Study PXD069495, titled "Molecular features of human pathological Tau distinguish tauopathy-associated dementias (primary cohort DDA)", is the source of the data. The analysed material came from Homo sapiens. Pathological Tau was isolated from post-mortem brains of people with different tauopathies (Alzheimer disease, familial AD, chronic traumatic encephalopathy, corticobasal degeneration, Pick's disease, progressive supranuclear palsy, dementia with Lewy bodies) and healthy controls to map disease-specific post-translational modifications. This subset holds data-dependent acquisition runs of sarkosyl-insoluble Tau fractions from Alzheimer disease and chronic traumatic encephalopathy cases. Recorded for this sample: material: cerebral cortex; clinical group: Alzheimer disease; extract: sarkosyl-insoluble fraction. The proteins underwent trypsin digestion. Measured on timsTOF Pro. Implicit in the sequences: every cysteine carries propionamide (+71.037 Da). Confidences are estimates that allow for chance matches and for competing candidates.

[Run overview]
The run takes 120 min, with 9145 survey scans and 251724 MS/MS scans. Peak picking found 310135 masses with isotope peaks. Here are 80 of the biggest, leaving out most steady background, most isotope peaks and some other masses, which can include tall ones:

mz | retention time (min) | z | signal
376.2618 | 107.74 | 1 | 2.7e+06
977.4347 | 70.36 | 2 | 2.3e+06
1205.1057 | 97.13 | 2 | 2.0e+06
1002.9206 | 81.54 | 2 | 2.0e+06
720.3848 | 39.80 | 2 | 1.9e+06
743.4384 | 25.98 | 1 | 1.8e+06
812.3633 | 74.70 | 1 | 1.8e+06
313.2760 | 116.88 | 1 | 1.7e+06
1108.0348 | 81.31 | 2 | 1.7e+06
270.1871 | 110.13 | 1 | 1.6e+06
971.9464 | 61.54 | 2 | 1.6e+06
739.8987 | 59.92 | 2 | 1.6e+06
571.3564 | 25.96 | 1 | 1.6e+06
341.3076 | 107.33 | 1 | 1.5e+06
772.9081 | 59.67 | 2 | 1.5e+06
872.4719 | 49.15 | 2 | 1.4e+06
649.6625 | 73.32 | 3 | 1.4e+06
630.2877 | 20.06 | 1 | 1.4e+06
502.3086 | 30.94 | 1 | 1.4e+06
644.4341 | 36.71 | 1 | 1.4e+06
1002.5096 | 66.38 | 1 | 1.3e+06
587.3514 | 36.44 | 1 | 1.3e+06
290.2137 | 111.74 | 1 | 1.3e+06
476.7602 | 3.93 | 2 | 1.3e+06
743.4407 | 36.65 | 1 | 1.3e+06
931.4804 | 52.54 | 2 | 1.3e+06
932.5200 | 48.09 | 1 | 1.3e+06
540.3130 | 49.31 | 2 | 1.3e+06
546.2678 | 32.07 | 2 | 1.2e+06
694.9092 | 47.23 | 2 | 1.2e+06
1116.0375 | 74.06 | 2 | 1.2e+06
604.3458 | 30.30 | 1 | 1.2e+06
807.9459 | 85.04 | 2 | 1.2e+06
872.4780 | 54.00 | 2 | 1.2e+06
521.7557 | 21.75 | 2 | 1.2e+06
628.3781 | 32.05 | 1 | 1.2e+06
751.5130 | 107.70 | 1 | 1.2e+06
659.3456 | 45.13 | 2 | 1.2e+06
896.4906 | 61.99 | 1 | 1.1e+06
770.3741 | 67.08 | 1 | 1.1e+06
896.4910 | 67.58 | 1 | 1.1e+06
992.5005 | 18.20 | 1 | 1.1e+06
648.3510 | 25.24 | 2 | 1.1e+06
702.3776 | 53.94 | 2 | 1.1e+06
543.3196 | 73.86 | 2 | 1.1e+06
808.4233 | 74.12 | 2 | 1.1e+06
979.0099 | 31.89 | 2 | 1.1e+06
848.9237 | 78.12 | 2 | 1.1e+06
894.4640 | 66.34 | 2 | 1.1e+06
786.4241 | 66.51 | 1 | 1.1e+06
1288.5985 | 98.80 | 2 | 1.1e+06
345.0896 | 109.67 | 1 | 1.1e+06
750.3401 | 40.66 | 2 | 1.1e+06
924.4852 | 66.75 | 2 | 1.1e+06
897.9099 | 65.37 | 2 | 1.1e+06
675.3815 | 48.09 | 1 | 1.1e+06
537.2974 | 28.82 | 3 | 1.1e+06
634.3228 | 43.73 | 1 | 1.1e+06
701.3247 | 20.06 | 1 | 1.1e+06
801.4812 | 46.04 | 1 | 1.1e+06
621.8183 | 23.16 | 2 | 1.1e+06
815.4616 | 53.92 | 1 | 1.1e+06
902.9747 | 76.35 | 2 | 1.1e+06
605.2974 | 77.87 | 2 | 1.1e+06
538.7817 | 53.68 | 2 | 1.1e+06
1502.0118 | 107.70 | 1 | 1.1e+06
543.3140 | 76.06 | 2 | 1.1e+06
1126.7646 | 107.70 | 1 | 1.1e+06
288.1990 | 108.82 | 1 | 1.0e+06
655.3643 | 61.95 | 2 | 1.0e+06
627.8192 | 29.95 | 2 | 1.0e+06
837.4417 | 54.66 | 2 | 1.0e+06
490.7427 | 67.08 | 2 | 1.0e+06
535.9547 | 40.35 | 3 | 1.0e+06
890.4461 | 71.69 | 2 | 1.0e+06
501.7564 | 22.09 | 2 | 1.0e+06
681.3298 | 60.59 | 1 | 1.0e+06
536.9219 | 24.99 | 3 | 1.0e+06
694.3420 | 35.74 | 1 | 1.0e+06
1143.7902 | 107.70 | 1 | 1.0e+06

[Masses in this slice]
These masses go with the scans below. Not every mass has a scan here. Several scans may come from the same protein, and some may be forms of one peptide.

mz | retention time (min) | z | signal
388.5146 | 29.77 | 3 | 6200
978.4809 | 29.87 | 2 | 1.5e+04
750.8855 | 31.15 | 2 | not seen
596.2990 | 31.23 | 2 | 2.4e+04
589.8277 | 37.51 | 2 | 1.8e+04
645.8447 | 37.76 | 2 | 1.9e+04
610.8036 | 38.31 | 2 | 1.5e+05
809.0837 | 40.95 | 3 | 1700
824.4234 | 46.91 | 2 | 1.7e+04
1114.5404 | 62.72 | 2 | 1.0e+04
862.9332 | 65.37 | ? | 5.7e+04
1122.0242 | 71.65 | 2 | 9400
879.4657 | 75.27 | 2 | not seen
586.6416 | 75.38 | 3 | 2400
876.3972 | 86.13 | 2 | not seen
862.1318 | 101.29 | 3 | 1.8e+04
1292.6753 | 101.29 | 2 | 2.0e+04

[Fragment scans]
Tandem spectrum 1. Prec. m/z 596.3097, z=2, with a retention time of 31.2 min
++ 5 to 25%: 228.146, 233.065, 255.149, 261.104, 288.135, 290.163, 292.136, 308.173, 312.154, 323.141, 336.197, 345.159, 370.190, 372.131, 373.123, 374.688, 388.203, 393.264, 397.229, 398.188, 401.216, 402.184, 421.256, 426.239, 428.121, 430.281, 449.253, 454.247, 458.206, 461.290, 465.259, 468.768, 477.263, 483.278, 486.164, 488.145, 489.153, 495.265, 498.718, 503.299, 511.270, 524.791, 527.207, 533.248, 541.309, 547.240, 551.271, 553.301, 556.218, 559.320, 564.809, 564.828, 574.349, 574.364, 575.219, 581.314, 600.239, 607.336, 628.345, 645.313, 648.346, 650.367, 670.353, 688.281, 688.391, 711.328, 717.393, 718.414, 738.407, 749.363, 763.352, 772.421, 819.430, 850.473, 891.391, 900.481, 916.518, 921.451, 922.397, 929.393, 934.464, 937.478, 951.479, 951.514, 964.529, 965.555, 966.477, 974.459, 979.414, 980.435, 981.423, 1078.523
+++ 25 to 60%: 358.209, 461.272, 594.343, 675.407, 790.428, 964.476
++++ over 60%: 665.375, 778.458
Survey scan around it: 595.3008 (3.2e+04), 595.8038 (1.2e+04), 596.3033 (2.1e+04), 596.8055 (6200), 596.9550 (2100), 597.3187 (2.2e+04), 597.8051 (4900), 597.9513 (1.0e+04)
Candidates, best first:
1. LNCDTISQVK | very strong
Fragment annotation:
mz,ion
675.407,y6
790.428,y7
461.272,y4
964.476,y8
1078.523,y9
772.421,y7-H2O
574.349,y5
402.184,b3
929.393,b8-NH3
600.239,b5-H2O

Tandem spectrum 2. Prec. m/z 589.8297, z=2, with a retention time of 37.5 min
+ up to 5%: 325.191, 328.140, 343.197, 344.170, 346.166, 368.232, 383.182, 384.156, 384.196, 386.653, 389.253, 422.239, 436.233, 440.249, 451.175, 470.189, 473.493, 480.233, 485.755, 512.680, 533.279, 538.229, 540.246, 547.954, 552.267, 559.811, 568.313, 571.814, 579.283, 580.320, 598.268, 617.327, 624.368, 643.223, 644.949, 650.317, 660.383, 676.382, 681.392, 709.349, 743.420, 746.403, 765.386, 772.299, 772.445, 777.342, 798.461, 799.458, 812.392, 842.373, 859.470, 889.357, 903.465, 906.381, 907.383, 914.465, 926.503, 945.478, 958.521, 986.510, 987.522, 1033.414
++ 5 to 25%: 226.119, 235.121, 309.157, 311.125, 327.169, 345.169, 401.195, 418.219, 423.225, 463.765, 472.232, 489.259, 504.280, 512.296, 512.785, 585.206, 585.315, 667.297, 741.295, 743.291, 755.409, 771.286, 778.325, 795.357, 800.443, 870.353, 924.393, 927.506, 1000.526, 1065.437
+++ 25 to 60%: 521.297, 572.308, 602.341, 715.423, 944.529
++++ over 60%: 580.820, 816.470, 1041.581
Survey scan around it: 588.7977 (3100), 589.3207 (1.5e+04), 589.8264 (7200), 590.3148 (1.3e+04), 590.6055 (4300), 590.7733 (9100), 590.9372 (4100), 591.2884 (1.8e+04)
Candidates, best first:
1. HPQTIIAGWR | very strong
Fragment annotation:
mz,ion
580.820,prec-H2O 2+
1041.581,y9
816.470,y7
944.529,y8
602.341,y5
715.423,y6
521.297,y9 2+
345.169,b3-H2O
235.121,b2
489.259,y4
512.785,y9-NH3 2+
927.506,y8-NH3
418.219,y3
800.443,b8-H2O
472.232,y4-NH3
401.195,y3-NH3
226.119,internal PQ
463.765,y8-H2O 2+
585.315,y5-NH3
344.170,y2-NH3
440.249,internal PQTI
624.368,internal PQTIIA
743.420,b7-H2O
986.510,b9-H2O
343.197,internal QTI
798.461,y7-H2O

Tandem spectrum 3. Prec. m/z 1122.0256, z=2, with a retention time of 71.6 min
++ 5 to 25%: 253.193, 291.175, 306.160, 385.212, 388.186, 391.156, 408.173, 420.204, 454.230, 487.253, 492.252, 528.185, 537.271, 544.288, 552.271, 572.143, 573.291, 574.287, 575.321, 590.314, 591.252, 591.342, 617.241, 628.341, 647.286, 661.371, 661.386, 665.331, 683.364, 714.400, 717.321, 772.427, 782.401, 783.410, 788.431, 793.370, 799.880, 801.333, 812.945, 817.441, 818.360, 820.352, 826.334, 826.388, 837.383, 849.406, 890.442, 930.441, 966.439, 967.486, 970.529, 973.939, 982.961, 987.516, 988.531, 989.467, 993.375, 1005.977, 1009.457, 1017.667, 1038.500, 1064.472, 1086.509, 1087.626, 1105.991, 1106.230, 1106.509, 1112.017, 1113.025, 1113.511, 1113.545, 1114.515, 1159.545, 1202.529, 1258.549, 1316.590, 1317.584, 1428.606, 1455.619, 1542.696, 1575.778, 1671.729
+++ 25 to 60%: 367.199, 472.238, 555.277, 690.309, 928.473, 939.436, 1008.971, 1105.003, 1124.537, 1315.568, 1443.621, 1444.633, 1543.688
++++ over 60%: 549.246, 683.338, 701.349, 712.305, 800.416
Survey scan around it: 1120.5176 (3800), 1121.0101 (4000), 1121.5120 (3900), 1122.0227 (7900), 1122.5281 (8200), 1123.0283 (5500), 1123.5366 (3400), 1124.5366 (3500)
Candidates, best first:
1. LAIQAYGASIVYCEPSDESR | weak
2. EAPPGEPGPRKGYSCPECAR | very weak
More than one peptide fits the precursor and some of the fragments.
Fragment annotation (first sequence):
mz,ion
690.309,y6
1113.025,prec-H2O 2+
1113.511,prec-NH3 2+
970.529,b10-H2O
993.375,y8
1087.626,b11
988.531,b10
788.431,b8
801.333,y7-H2O
1455.619,y12

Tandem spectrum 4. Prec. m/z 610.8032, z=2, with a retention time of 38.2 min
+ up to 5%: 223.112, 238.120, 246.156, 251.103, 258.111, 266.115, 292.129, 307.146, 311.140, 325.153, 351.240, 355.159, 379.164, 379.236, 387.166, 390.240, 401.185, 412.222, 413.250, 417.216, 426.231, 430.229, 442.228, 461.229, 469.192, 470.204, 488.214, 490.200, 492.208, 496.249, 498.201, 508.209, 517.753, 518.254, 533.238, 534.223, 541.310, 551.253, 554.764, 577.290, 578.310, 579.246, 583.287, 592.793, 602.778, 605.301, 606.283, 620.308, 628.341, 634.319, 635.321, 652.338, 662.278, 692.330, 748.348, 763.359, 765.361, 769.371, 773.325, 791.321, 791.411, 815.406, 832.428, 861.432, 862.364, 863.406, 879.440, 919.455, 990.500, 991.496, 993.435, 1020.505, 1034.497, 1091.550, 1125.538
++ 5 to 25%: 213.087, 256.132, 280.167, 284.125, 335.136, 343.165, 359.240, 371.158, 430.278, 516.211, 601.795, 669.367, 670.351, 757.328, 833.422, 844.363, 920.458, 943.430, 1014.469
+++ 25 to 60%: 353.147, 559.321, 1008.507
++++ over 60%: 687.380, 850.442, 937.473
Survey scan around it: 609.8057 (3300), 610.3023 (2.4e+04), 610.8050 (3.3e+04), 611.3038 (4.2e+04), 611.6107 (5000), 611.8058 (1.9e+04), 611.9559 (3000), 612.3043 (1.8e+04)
Candidates, best first:
1. MLGWCEAIAR | strong
Fragment annotation:
mz,ion
559.321,y5
430.278,y4
844.363,b7-H2O
359.240,y3
280.167,y5 2+
601.795,prec-H2O 2+
541.310,y5-H2O
791.321,b6
246.156,y2
919.455,y7
413.250,y4-NH3
662.278,b5
862.364,b7
773.325,b6-H2O

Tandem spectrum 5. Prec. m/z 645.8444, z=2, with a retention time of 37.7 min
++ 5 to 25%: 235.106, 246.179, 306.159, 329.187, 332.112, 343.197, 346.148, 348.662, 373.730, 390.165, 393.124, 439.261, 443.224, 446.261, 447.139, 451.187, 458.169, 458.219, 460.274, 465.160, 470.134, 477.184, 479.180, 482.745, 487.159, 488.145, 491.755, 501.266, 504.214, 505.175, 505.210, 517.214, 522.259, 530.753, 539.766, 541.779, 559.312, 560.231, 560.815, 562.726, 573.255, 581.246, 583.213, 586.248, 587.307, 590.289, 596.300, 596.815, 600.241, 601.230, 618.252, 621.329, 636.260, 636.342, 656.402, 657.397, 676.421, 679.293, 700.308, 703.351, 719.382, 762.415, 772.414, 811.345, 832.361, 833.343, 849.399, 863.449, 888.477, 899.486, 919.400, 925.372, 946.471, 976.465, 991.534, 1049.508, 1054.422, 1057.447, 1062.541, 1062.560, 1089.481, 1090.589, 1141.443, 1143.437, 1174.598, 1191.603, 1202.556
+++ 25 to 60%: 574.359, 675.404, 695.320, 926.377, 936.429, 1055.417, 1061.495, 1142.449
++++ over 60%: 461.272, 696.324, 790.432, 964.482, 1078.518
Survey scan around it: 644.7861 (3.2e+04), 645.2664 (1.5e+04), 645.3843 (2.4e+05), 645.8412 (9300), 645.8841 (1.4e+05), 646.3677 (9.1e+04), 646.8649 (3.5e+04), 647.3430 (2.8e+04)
Against scan 1, the neutral mass is about 99.07 Da heavier. Recurring here: scan 1's y4, y5, y6, y7, y8 and y9.
Candidates, best first:
1. VLNCDTISQVK | very strong
Fragment annotation:
mz,ion
1078.518,y9
964.482,y8
461.272,y4
790.432,y7
574.359,y5
675.404,y6
1061.495,y9-NH3
482.745,y8 2+
505.175,internal NCDT
1191.603,y10
539.766,y9 2+
504.214,internal CDTI
700.308,b6-NH3
596.300,y10 2+
946.471,y8-H2O
657.397,y6-H2O
1174.598,y10-NH3
587.307,y10-H2O 2+
772.414,y7-H2O
530.753,y9-H2O 2+
246.179,y2
Likely interfering peptide: FSEDDPEYMR, charge 2, m/z 644.77; its peaks: b2 235.106, y2 306.159, b4 479.180, y5 695.320, y7 925.372, y8 1054.422, y9 1141.443

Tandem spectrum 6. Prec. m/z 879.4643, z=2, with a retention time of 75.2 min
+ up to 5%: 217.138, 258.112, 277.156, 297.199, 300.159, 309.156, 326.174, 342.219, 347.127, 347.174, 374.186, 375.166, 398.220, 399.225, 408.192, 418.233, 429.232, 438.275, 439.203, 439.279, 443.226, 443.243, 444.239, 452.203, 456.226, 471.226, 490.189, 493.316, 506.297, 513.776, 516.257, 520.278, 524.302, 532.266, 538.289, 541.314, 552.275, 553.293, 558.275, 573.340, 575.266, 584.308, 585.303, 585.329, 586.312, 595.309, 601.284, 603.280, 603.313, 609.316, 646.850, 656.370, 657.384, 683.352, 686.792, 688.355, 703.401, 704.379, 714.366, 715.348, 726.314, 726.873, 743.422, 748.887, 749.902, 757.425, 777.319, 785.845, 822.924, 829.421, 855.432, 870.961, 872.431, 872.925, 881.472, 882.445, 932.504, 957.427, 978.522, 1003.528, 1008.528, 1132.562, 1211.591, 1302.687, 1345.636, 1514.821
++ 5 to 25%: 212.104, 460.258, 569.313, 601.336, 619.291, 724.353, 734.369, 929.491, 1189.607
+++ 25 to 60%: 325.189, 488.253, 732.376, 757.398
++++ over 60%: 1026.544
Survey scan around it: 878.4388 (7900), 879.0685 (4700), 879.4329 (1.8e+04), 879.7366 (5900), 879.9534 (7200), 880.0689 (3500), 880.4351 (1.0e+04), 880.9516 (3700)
Candidates, best first:
1. LMPNLYPPETIADGVK | very strong
Fragment annotation:
mz,ion
1026.544,y10
757.398,y14 2+
325.189,internal PNL
732.376,b6
488.253,internal PNLY
1189.607,y11
929.491,y9
212.104,internal PN
569.313,b5
704.379,a6
513.776,y10 2+
456.226,b4
715.348,b6-NH3
748.887,y14-NH3 2+
586.312,y11-H2O 2+
585.303,internal PNLYP
822.924,y15 2+
541.314,a5
538.289,internal PPETI
439.203,b4-NH3
829.421,b7
1008.528,y10-H2O
1302.687,y12
585.329,y6-NH3
703.401,y7
277.156,internal LY
595.309,y11 2+
217.138,a2
418.233,y4
714.366,b6-H2O

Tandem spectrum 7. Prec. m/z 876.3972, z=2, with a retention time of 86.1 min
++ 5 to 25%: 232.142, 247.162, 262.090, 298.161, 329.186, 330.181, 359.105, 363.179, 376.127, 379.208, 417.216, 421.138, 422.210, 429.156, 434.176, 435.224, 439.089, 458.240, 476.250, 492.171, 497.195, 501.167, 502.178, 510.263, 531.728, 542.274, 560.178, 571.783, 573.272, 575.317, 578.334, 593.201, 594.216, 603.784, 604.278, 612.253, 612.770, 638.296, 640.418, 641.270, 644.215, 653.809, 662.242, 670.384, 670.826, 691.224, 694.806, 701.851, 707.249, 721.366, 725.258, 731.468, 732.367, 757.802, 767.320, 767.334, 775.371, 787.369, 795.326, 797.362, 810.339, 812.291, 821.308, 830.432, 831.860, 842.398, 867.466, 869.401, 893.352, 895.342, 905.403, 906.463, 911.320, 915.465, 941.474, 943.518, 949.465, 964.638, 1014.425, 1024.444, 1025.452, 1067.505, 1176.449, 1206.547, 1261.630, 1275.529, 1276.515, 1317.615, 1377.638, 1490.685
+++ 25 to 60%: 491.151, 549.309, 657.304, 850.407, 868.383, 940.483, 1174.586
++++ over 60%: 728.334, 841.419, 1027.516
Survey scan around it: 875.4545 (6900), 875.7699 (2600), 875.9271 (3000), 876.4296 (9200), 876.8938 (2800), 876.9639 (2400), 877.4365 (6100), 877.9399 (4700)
Candidates, best first:
1. CSNDSFSVIADYFGR | very strong
Fragment annotation:
mz,ion
728.334,y6
841.419,y7
1027.516,y9
657.304,y5
491.151,b4
1174.586,y10
940.483,y8
725.258,b6
1490.685,y13
542.274,y4
812.291,b7
1261.630,y11
379.208,y3
707.249,b6-H2O
560.178,b5-H2O
232.142,y2
376.127,b3
893.352,b8-H2O
262.090,b2
1025.452,b9 13C
359.105,b3-NH3
1024.444,b9

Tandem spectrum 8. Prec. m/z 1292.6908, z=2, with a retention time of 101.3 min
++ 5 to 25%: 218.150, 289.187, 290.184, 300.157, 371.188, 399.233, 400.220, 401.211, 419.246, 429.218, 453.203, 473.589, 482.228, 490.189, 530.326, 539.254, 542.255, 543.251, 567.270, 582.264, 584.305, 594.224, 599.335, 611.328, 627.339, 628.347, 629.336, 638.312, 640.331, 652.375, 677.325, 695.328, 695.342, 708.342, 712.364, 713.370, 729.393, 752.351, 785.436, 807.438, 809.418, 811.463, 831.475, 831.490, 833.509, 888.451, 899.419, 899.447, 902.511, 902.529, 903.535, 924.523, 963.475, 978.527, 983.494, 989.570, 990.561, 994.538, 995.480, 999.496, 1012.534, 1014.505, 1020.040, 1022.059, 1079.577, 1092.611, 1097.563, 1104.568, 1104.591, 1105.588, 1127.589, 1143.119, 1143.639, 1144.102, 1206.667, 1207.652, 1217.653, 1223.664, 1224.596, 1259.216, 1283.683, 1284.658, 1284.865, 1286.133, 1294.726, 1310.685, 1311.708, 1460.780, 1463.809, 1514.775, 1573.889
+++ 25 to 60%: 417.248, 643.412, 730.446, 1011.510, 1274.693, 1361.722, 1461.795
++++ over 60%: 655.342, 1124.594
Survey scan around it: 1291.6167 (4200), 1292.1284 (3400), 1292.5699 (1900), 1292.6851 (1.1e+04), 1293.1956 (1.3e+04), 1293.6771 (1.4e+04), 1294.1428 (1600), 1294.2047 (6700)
Candidates, best first:
1. AEVQNLGGELIVSGLDSATSLIQAAK | very strong
Fragment annotation:
mz,ion
655.342,b6
1124.594,b11
417.248,y4
1361.722,y14
1011.510,b10
643.412,y6
730.446,y7
1274.693,y13
695.342,b7-NH3
638.312,b6-NH3
530.326,y5
831.490,y8
1310.685,b13
1283.683,prec-H2O 2+
1143.119,y23 2+
1223.664,b12
289.187,y3
1105.588,y11 13C
1104.591,y11
1460.780,y15
400.220,y4-NH3
629.336,y13-NH3 2+
300.157,b3
1022.059,y21 2+
1217.653,y12
542.255,b5
989.570,y10
712.364,b7
752.351,b8-NH3
218.150,y2
399.233,y4-H2O
1573.889,y16
902.529,y9

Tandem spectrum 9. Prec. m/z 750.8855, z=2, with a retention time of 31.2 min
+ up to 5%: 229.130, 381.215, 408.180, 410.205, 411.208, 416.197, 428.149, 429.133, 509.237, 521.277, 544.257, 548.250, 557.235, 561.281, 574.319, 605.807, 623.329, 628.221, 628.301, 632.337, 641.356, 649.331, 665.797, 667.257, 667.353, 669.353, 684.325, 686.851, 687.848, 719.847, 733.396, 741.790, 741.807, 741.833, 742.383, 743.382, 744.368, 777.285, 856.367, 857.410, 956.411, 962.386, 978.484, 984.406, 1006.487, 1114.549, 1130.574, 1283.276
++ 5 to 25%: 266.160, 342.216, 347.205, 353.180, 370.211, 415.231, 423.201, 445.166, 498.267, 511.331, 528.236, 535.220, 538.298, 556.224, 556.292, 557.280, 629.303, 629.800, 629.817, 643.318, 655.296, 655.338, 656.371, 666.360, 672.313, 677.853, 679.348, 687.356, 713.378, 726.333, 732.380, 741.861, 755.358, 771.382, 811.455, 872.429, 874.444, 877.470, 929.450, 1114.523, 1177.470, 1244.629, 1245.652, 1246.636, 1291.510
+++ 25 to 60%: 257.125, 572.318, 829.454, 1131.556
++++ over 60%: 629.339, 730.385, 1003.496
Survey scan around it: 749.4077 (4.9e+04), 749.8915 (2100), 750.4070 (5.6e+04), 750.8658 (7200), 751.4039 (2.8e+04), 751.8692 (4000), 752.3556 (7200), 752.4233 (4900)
Candidates, best first:
1. GAQLQCVTGPQATR | very strong
Fragment annotation:
mz,ion
730.385,y7
1003.496,y9
629.339,y6
829.454,y8
1131.556,y10
572.318,y5
257.125,b3
655.296,b6-NH3
498.267,b5
672.313,b6
370.211,b4
1244.629,y11
677.853,y12-H2O 2+
557.280,y10-H2O 2+
771.382,b7
929.450,b9
872.429,b8
342.216,a4
415.231,y8 2+
353.180,b4-NH3
1114.523,y10-NH3
347.205,y3
686.851,y12 2+
544.257,internal QLQC
229.130,a3
743.382,a7
416.197,internal LQC

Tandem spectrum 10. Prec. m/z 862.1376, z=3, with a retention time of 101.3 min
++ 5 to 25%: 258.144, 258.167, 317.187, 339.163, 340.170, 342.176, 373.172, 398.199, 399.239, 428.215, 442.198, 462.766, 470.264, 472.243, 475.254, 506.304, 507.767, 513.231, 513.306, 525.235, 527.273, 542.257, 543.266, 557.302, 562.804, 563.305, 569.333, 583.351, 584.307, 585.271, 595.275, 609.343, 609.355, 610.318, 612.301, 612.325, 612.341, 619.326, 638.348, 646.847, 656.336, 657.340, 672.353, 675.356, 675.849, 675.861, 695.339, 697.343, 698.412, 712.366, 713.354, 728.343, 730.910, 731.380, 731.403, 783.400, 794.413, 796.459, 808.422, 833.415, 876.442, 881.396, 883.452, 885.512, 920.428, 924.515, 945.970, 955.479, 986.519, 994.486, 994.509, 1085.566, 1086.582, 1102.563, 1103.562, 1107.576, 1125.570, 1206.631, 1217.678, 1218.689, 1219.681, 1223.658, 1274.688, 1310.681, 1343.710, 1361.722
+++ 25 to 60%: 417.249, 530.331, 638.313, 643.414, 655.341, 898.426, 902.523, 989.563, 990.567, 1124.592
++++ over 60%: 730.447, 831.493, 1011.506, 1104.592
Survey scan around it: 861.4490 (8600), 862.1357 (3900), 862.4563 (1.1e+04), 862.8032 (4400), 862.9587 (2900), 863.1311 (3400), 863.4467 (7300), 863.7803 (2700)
The same neutral mass as scan 8, in a different charge state and at about the same time. The peaks in common include that scan's y7, y8, y9, y10, y11, y12, y13 and y14.
Candidates, best first:
1. AEVQNLGGELIVSGLDSATSLIQAAK | very strong
Fragment annotation:
mz,ion
831.493,y8
1104.592,y11
1011.506,b10
730.447,y7
655.341,b6
530.331,y5
898.426,b9
990.567,y10 13C
989.563,y10
643.414,y6
1124.592,b11
638.313,b6-NH3
902.523,y9
417.249,y4
1361.722,y14
695.339,b7-NH3
428.215,b4
1107.576,b11-NH3
1223.658,b12
1274.688,y13
994.486,b10-NH3
542.257,b5
525.235,b5-NH3
1086.582,y11-H2O
712.366,b7
730.910,y15 2+
881.396,b9-NH3
885.512,y9-NH3
373.172,internal SGLD
342.176,internal VQN
1218.689,y12 13C
672.353,y14-H2O 2+
513.306,y5-NH3
1206.631,b12-NH3
1217.678,y12
609.343,y12 2+
1310.681,b13
258.144,internal SGL
1343.710,y14-H2O

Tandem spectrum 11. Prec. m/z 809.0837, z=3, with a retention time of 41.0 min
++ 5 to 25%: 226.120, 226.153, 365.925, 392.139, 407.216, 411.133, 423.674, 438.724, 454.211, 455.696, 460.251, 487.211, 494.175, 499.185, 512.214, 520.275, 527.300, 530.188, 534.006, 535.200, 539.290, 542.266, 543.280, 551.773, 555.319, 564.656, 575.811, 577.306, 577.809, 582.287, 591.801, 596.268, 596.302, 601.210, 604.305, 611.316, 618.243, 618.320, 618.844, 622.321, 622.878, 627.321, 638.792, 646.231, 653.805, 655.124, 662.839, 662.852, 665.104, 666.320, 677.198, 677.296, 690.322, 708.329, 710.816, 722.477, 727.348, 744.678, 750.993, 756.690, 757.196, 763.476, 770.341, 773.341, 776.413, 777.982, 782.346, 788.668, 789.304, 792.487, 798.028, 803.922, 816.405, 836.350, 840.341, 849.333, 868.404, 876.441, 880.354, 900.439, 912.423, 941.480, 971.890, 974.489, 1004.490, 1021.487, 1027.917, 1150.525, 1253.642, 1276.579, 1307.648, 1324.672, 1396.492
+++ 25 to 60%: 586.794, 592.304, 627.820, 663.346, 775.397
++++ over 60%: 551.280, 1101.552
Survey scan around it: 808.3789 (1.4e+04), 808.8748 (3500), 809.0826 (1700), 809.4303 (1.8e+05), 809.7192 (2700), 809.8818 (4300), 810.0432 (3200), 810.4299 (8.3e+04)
Candidates, best first:
1. ELVKEPLSNDGAAPGATPASGSAASK | strong
Fragment annotation:
mz,ion
551.280,y13 2+
1101.552,y13
586.794,y14 2+
627.820,b12 2+ 13C
775.397,y9
627.321,b12 2+
1324.672,b13
1253.642,b12
520.275,y6
876.441,y10
662.839,b13 2+
1004.490,y12
438.724,y10 2+
591.801,b11 2+
618.320,b12-H2O 2+
542.266,y13-H2O 2+
226.120,internal APG
622.321,y15 2+
1307.648,b13-NH3
708.329,y17 2+

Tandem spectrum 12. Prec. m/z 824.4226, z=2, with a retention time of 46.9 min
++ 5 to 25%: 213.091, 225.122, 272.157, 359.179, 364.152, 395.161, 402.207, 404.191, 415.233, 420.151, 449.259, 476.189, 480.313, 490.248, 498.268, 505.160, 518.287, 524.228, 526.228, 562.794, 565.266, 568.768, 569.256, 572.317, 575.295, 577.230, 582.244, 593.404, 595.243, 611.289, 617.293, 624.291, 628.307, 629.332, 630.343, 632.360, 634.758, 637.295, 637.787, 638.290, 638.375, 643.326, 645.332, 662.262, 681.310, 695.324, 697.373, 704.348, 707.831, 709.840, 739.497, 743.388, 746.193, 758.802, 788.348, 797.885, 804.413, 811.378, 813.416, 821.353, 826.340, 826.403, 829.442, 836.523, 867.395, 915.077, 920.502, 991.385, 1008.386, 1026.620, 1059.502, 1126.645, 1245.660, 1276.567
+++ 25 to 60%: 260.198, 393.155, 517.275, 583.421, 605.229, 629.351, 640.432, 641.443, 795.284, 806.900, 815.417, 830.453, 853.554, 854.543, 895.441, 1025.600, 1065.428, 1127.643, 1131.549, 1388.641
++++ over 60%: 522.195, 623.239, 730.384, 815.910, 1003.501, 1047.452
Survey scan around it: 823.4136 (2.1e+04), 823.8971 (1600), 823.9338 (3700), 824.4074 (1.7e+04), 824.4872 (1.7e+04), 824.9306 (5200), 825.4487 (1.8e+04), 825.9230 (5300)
Compared with scan 9, the neutral mass is about 147.07 Da heavier. Recurring here: that scan's y5, y6, y7, y8, y8 2+, y9 and y10. Moved by the same mass: that scan's b3 to 404.191 (b4 here), b4 to 517.275 (b5 here), b5 to 645.332 (b6 here).
Candidates, best first:
1. FGAQLQCVTGPQATR | very strong
Fragment annotation:
mz,ion
815.910,prec-NH3 2+
1003.501,y9
730.384,y7
1131.549,y10
815.417,prec-H2O 2+
517.275,b5
404.191,b4
829.442,y8
1059.502,b10-NH3
629.332,y6
572.317,y5
628.307,b6-NH3
645.332,b6
415.233,y8 2+

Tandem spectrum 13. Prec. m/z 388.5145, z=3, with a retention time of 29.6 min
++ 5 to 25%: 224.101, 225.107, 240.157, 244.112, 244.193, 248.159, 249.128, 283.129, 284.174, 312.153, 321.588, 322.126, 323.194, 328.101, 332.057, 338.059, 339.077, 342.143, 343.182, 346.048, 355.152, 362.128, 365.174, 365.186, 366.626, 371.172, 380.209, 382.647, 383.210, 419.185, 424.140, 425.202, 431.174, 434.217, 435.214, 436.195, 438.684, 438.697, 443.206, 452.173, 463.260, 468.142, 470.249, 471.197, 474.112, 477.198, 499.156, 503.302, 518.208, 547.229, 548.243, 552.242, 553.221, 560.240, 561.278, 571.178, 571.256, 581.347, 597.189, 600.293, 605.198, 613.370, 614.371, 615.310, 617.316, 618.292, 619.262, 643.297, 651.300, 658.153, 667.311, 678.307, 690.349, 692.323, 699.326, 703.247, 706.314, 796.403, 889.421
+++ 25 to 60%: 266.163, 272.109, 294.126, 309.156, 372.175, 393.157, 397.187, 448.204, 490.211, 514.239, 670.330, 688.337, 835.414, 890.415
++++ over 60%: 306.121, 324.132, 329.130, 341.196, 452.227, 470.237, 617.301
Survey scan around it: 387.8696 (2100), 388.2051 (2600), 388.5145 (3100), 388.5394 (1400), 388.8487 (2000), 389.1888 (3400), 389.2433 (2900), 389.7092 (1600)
Candidates, best first:
1. GPCFAFEGHK | very strong
Fragment annotation:
mz,ion
470.237,y4
617.301,y5
324.132,internal EGH
452.227,y4-H2O
306.121,internal EGH-H2O
329.130,b3
341.196,y3
490.211,internal PCFA
688.337,y6
393.157,internal CFA
835.414,y7
670.330,y6-H2O
266.163,y2-H2O
309.156,y5 2+
284.174,y2
471.197,internal FEGH
547.229,b5

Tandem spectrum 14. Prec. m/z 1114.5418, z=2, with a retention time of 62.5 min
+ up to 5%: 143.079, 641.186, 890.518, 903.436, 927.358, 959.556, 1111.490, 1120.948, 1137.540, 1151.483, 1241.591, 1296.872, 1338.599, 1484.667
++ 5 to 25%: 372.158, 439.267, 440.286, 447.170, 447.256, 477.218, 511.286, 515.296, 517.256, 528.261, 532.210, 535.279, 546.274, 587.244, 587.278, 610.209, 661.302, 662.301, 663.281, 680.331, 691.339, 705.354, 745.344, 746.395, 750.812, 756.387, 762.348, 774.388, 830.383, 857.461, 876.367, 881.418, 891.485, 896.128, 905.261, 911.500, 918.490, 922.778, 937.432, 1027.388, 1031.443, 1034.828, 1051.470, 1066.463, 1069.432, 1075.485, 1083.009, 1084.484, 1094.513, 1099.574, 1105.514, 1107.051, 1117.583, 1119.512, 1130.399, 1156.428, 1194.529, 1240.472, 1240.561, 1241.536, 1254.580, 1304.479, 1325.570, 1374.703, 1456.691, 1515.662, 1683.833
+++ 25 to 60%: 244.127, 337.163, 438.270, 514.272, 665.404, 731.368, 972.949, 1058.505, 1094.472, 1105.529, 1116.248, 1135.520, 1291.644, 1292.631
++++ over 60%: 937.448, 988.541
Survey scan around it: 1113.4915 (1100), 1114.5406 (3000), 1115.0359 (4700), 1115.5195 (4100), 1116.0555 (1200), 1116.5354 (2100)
Candidates, best first:
1. TLTETDLYCEPPEVQPPPK | very strong
Fragment annotation:
mz,ion
988.541,y9
937.448,b8
438.270,y4
1291.644,y11
1105.529,prec-H2O 2+
665.404,y6
1099.574,y10-H2O
774.388,b7
447.170,internal TETD
546.274,b5
746.395,a7
528.261,b5-H2O
891.485,y8
756.387,b7-H2O
1117.583,y10
661.302,b6
1111.490,b9

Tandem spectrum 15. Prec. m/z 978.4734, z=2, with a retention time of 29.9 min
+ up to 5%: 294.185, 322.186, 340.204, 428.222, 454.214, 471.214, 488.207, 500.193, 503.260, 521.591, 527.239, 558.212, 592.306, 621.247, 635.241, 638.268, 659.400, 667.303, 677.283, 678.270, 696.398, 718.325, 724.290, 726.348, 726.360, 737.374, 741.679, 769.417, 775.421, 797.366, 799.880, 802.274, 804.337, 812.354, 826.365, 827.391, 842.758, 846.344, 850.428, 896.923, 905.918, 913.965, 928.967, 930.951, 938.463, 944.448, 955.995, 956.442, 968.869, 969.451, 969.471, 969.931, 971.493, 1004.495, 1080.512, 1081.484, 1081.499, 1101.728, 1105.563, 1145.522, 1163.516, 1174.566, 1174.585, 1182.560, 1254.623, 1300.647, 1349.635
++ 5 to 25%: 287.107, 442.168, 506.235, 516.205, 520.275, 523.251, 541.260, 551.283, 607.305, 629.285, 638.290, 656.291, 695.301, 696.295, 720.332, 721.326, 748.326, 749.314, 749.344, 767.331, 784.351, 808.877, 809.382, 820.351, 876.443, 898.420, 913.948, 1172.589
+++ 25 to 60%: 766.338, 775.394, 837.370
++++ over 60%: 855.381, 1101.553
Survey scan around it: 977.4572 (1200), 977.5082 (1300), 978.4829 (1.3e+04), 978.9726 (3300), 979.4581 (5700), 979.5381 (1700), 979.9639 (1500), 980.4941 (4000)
Relative to scan 11, the neutral mass is about 469.30 Da lighter. Shared peaks include that scan's y6, y9, y10, y12, y13 and y13 2+. Moved by the same mass: scan 11's b12 to 784.351 (b8 here), b13 to 855.381 (b9 here).
Candidates, best first:
1. EPLSNDGAAPGATPASGSAASK | very strong
Fragment annotation:
mz,ion
1101.553,y13
855.381,b9
775.394,y9
766.338,b8-H2O
837.370,b9-H2O
695.301,b7-H2O
1172.589,y14
876.443,y10
767.331,b8-NH3
784.351,b8
656.291,b6
523.251,b5-H2O
607.305,y7
551.283,y13 2+
696.295,b7-NH3
541.260,b5
520.275,y6
809.382,y19 2+ 13C
808.877,y19 2+
913.948,y21 2+
1004.495,y12
799.880,y19-H2O 2+
827.391,a9
969.471,prec-H2O 2+
638.268,b6-H2O
1300.647,y16
1349.635,b15
1080.512,b12
1163.516,b13-H2O

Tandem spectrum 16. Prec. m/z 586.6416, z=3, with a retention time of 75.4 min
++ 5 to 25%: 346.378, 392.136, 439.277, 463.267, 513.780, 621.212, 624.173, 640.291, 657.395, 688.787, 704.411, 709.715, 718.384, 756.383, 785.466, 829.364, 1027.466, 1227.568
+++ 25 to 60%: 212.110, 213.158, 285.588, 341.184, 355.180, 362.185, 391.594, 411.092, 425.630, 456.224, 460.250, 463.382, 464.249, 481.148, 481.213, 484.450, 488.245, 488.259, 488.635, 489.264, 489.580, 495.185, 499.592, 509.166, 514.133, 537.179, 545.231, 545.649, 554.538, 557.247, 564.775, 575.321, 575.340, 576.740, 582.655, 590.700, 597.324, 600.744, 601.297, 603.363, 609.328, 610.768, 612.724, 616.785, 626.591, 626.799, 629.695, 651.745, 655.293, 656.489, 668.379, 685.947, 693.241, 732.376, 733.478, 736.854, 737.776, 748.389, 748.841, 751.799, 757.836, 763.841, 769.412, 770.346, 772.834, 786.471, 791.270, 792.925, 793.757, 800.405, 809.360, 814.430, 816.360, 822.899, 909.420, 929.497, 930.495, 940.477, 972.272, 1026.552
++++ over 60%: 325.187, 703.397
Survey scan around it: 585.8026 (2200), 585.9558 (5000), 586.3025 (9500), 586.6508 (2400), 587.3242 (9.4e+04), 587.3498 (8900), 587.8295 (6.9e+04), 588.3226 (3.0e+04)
Same neutral mass as scan 6, in a different charge state and at about the same time. Recurring here: scan 6's b4, b6, y7, y9, y10 and y10 2+.
Candidates, best first:
1. LMPNLYPPETIADGVK | strong
Fragment annotation:
mz,ion
703.397,y7
1026.552,y10
930.495,y9 13C
929.497,y9
456.224,b4
748.389,y14-H2O 2+
489.264,y5
732.376,b6
814.430,y8-H2O
513.780,y10 2+

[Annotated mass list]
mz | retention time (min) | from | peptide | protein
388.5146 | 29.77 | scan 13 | GPCFAFEGHK | VPS11
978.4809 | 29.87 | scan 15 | EPLSNDGAAPGATPASGSAASK | VPS11
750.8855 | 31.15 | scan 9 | GAQLQCVTGPQATR | PLXNB2
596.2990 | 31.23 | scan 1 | LNCDTISQVK | PLXNB2
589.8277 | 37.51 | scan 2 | HPQTIIAGWR | CCT2
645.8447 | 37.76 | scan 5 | VLNCDTISQVK | PLXNB2
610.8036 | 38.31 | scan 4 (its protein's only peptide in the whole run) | MLGWCEAIAR | MARCHF1 (rests on one peptide)
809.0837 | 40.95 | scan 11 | ELVKEPLSNDGAAPGATPASGSAASK | VPS11
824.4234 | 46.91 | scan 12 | FGAQLQCVTGPQATR | PLXNB2
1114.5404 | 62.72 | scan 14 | TLTETDLYCEPPEVQPPPK | PLXNB2
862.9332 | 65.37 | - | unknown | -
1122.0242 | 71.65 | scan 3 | LAIQAYGASIVYCEPSDESR (uncertain) | SRR, if the peptide is right
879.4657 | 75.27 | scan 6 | LMPNLYPPETIADGVK | SRR
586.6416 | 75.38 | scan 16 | LMPNLYPPETIADGVK | SRR
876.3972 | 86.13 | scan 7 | CSNDSFSVIADYFGR | VPS11
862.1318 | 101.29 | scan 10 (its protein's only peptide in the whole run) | AEVQNLGGELIVSGLDSATSLIQAAK | CTNNA2 (or a close relative) (rests on one peptide)
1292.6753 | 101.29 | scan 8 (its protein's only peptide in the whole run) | AEVQNLGGELIVSGLDSATSLIQAAK | CTNNA2 (or a close relative) (rests on one peptide)

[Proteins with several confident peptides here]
- Scans 1, 5, 9, 12 and 14: 5 peptides of Plexin-B2 (PLXNB2, O15031). These scans cover residues 942-956, 1141-1159 and 1481-1491 of its 1838 residues.
- Scans 7, 11, 13 and 15: 4 peptides of Vacuolar protein sorting-associated protein 11 homolog (VPS11, Q9H270). These scans cover residues 16-41, 264-273 and 890-904 of its 941 residues.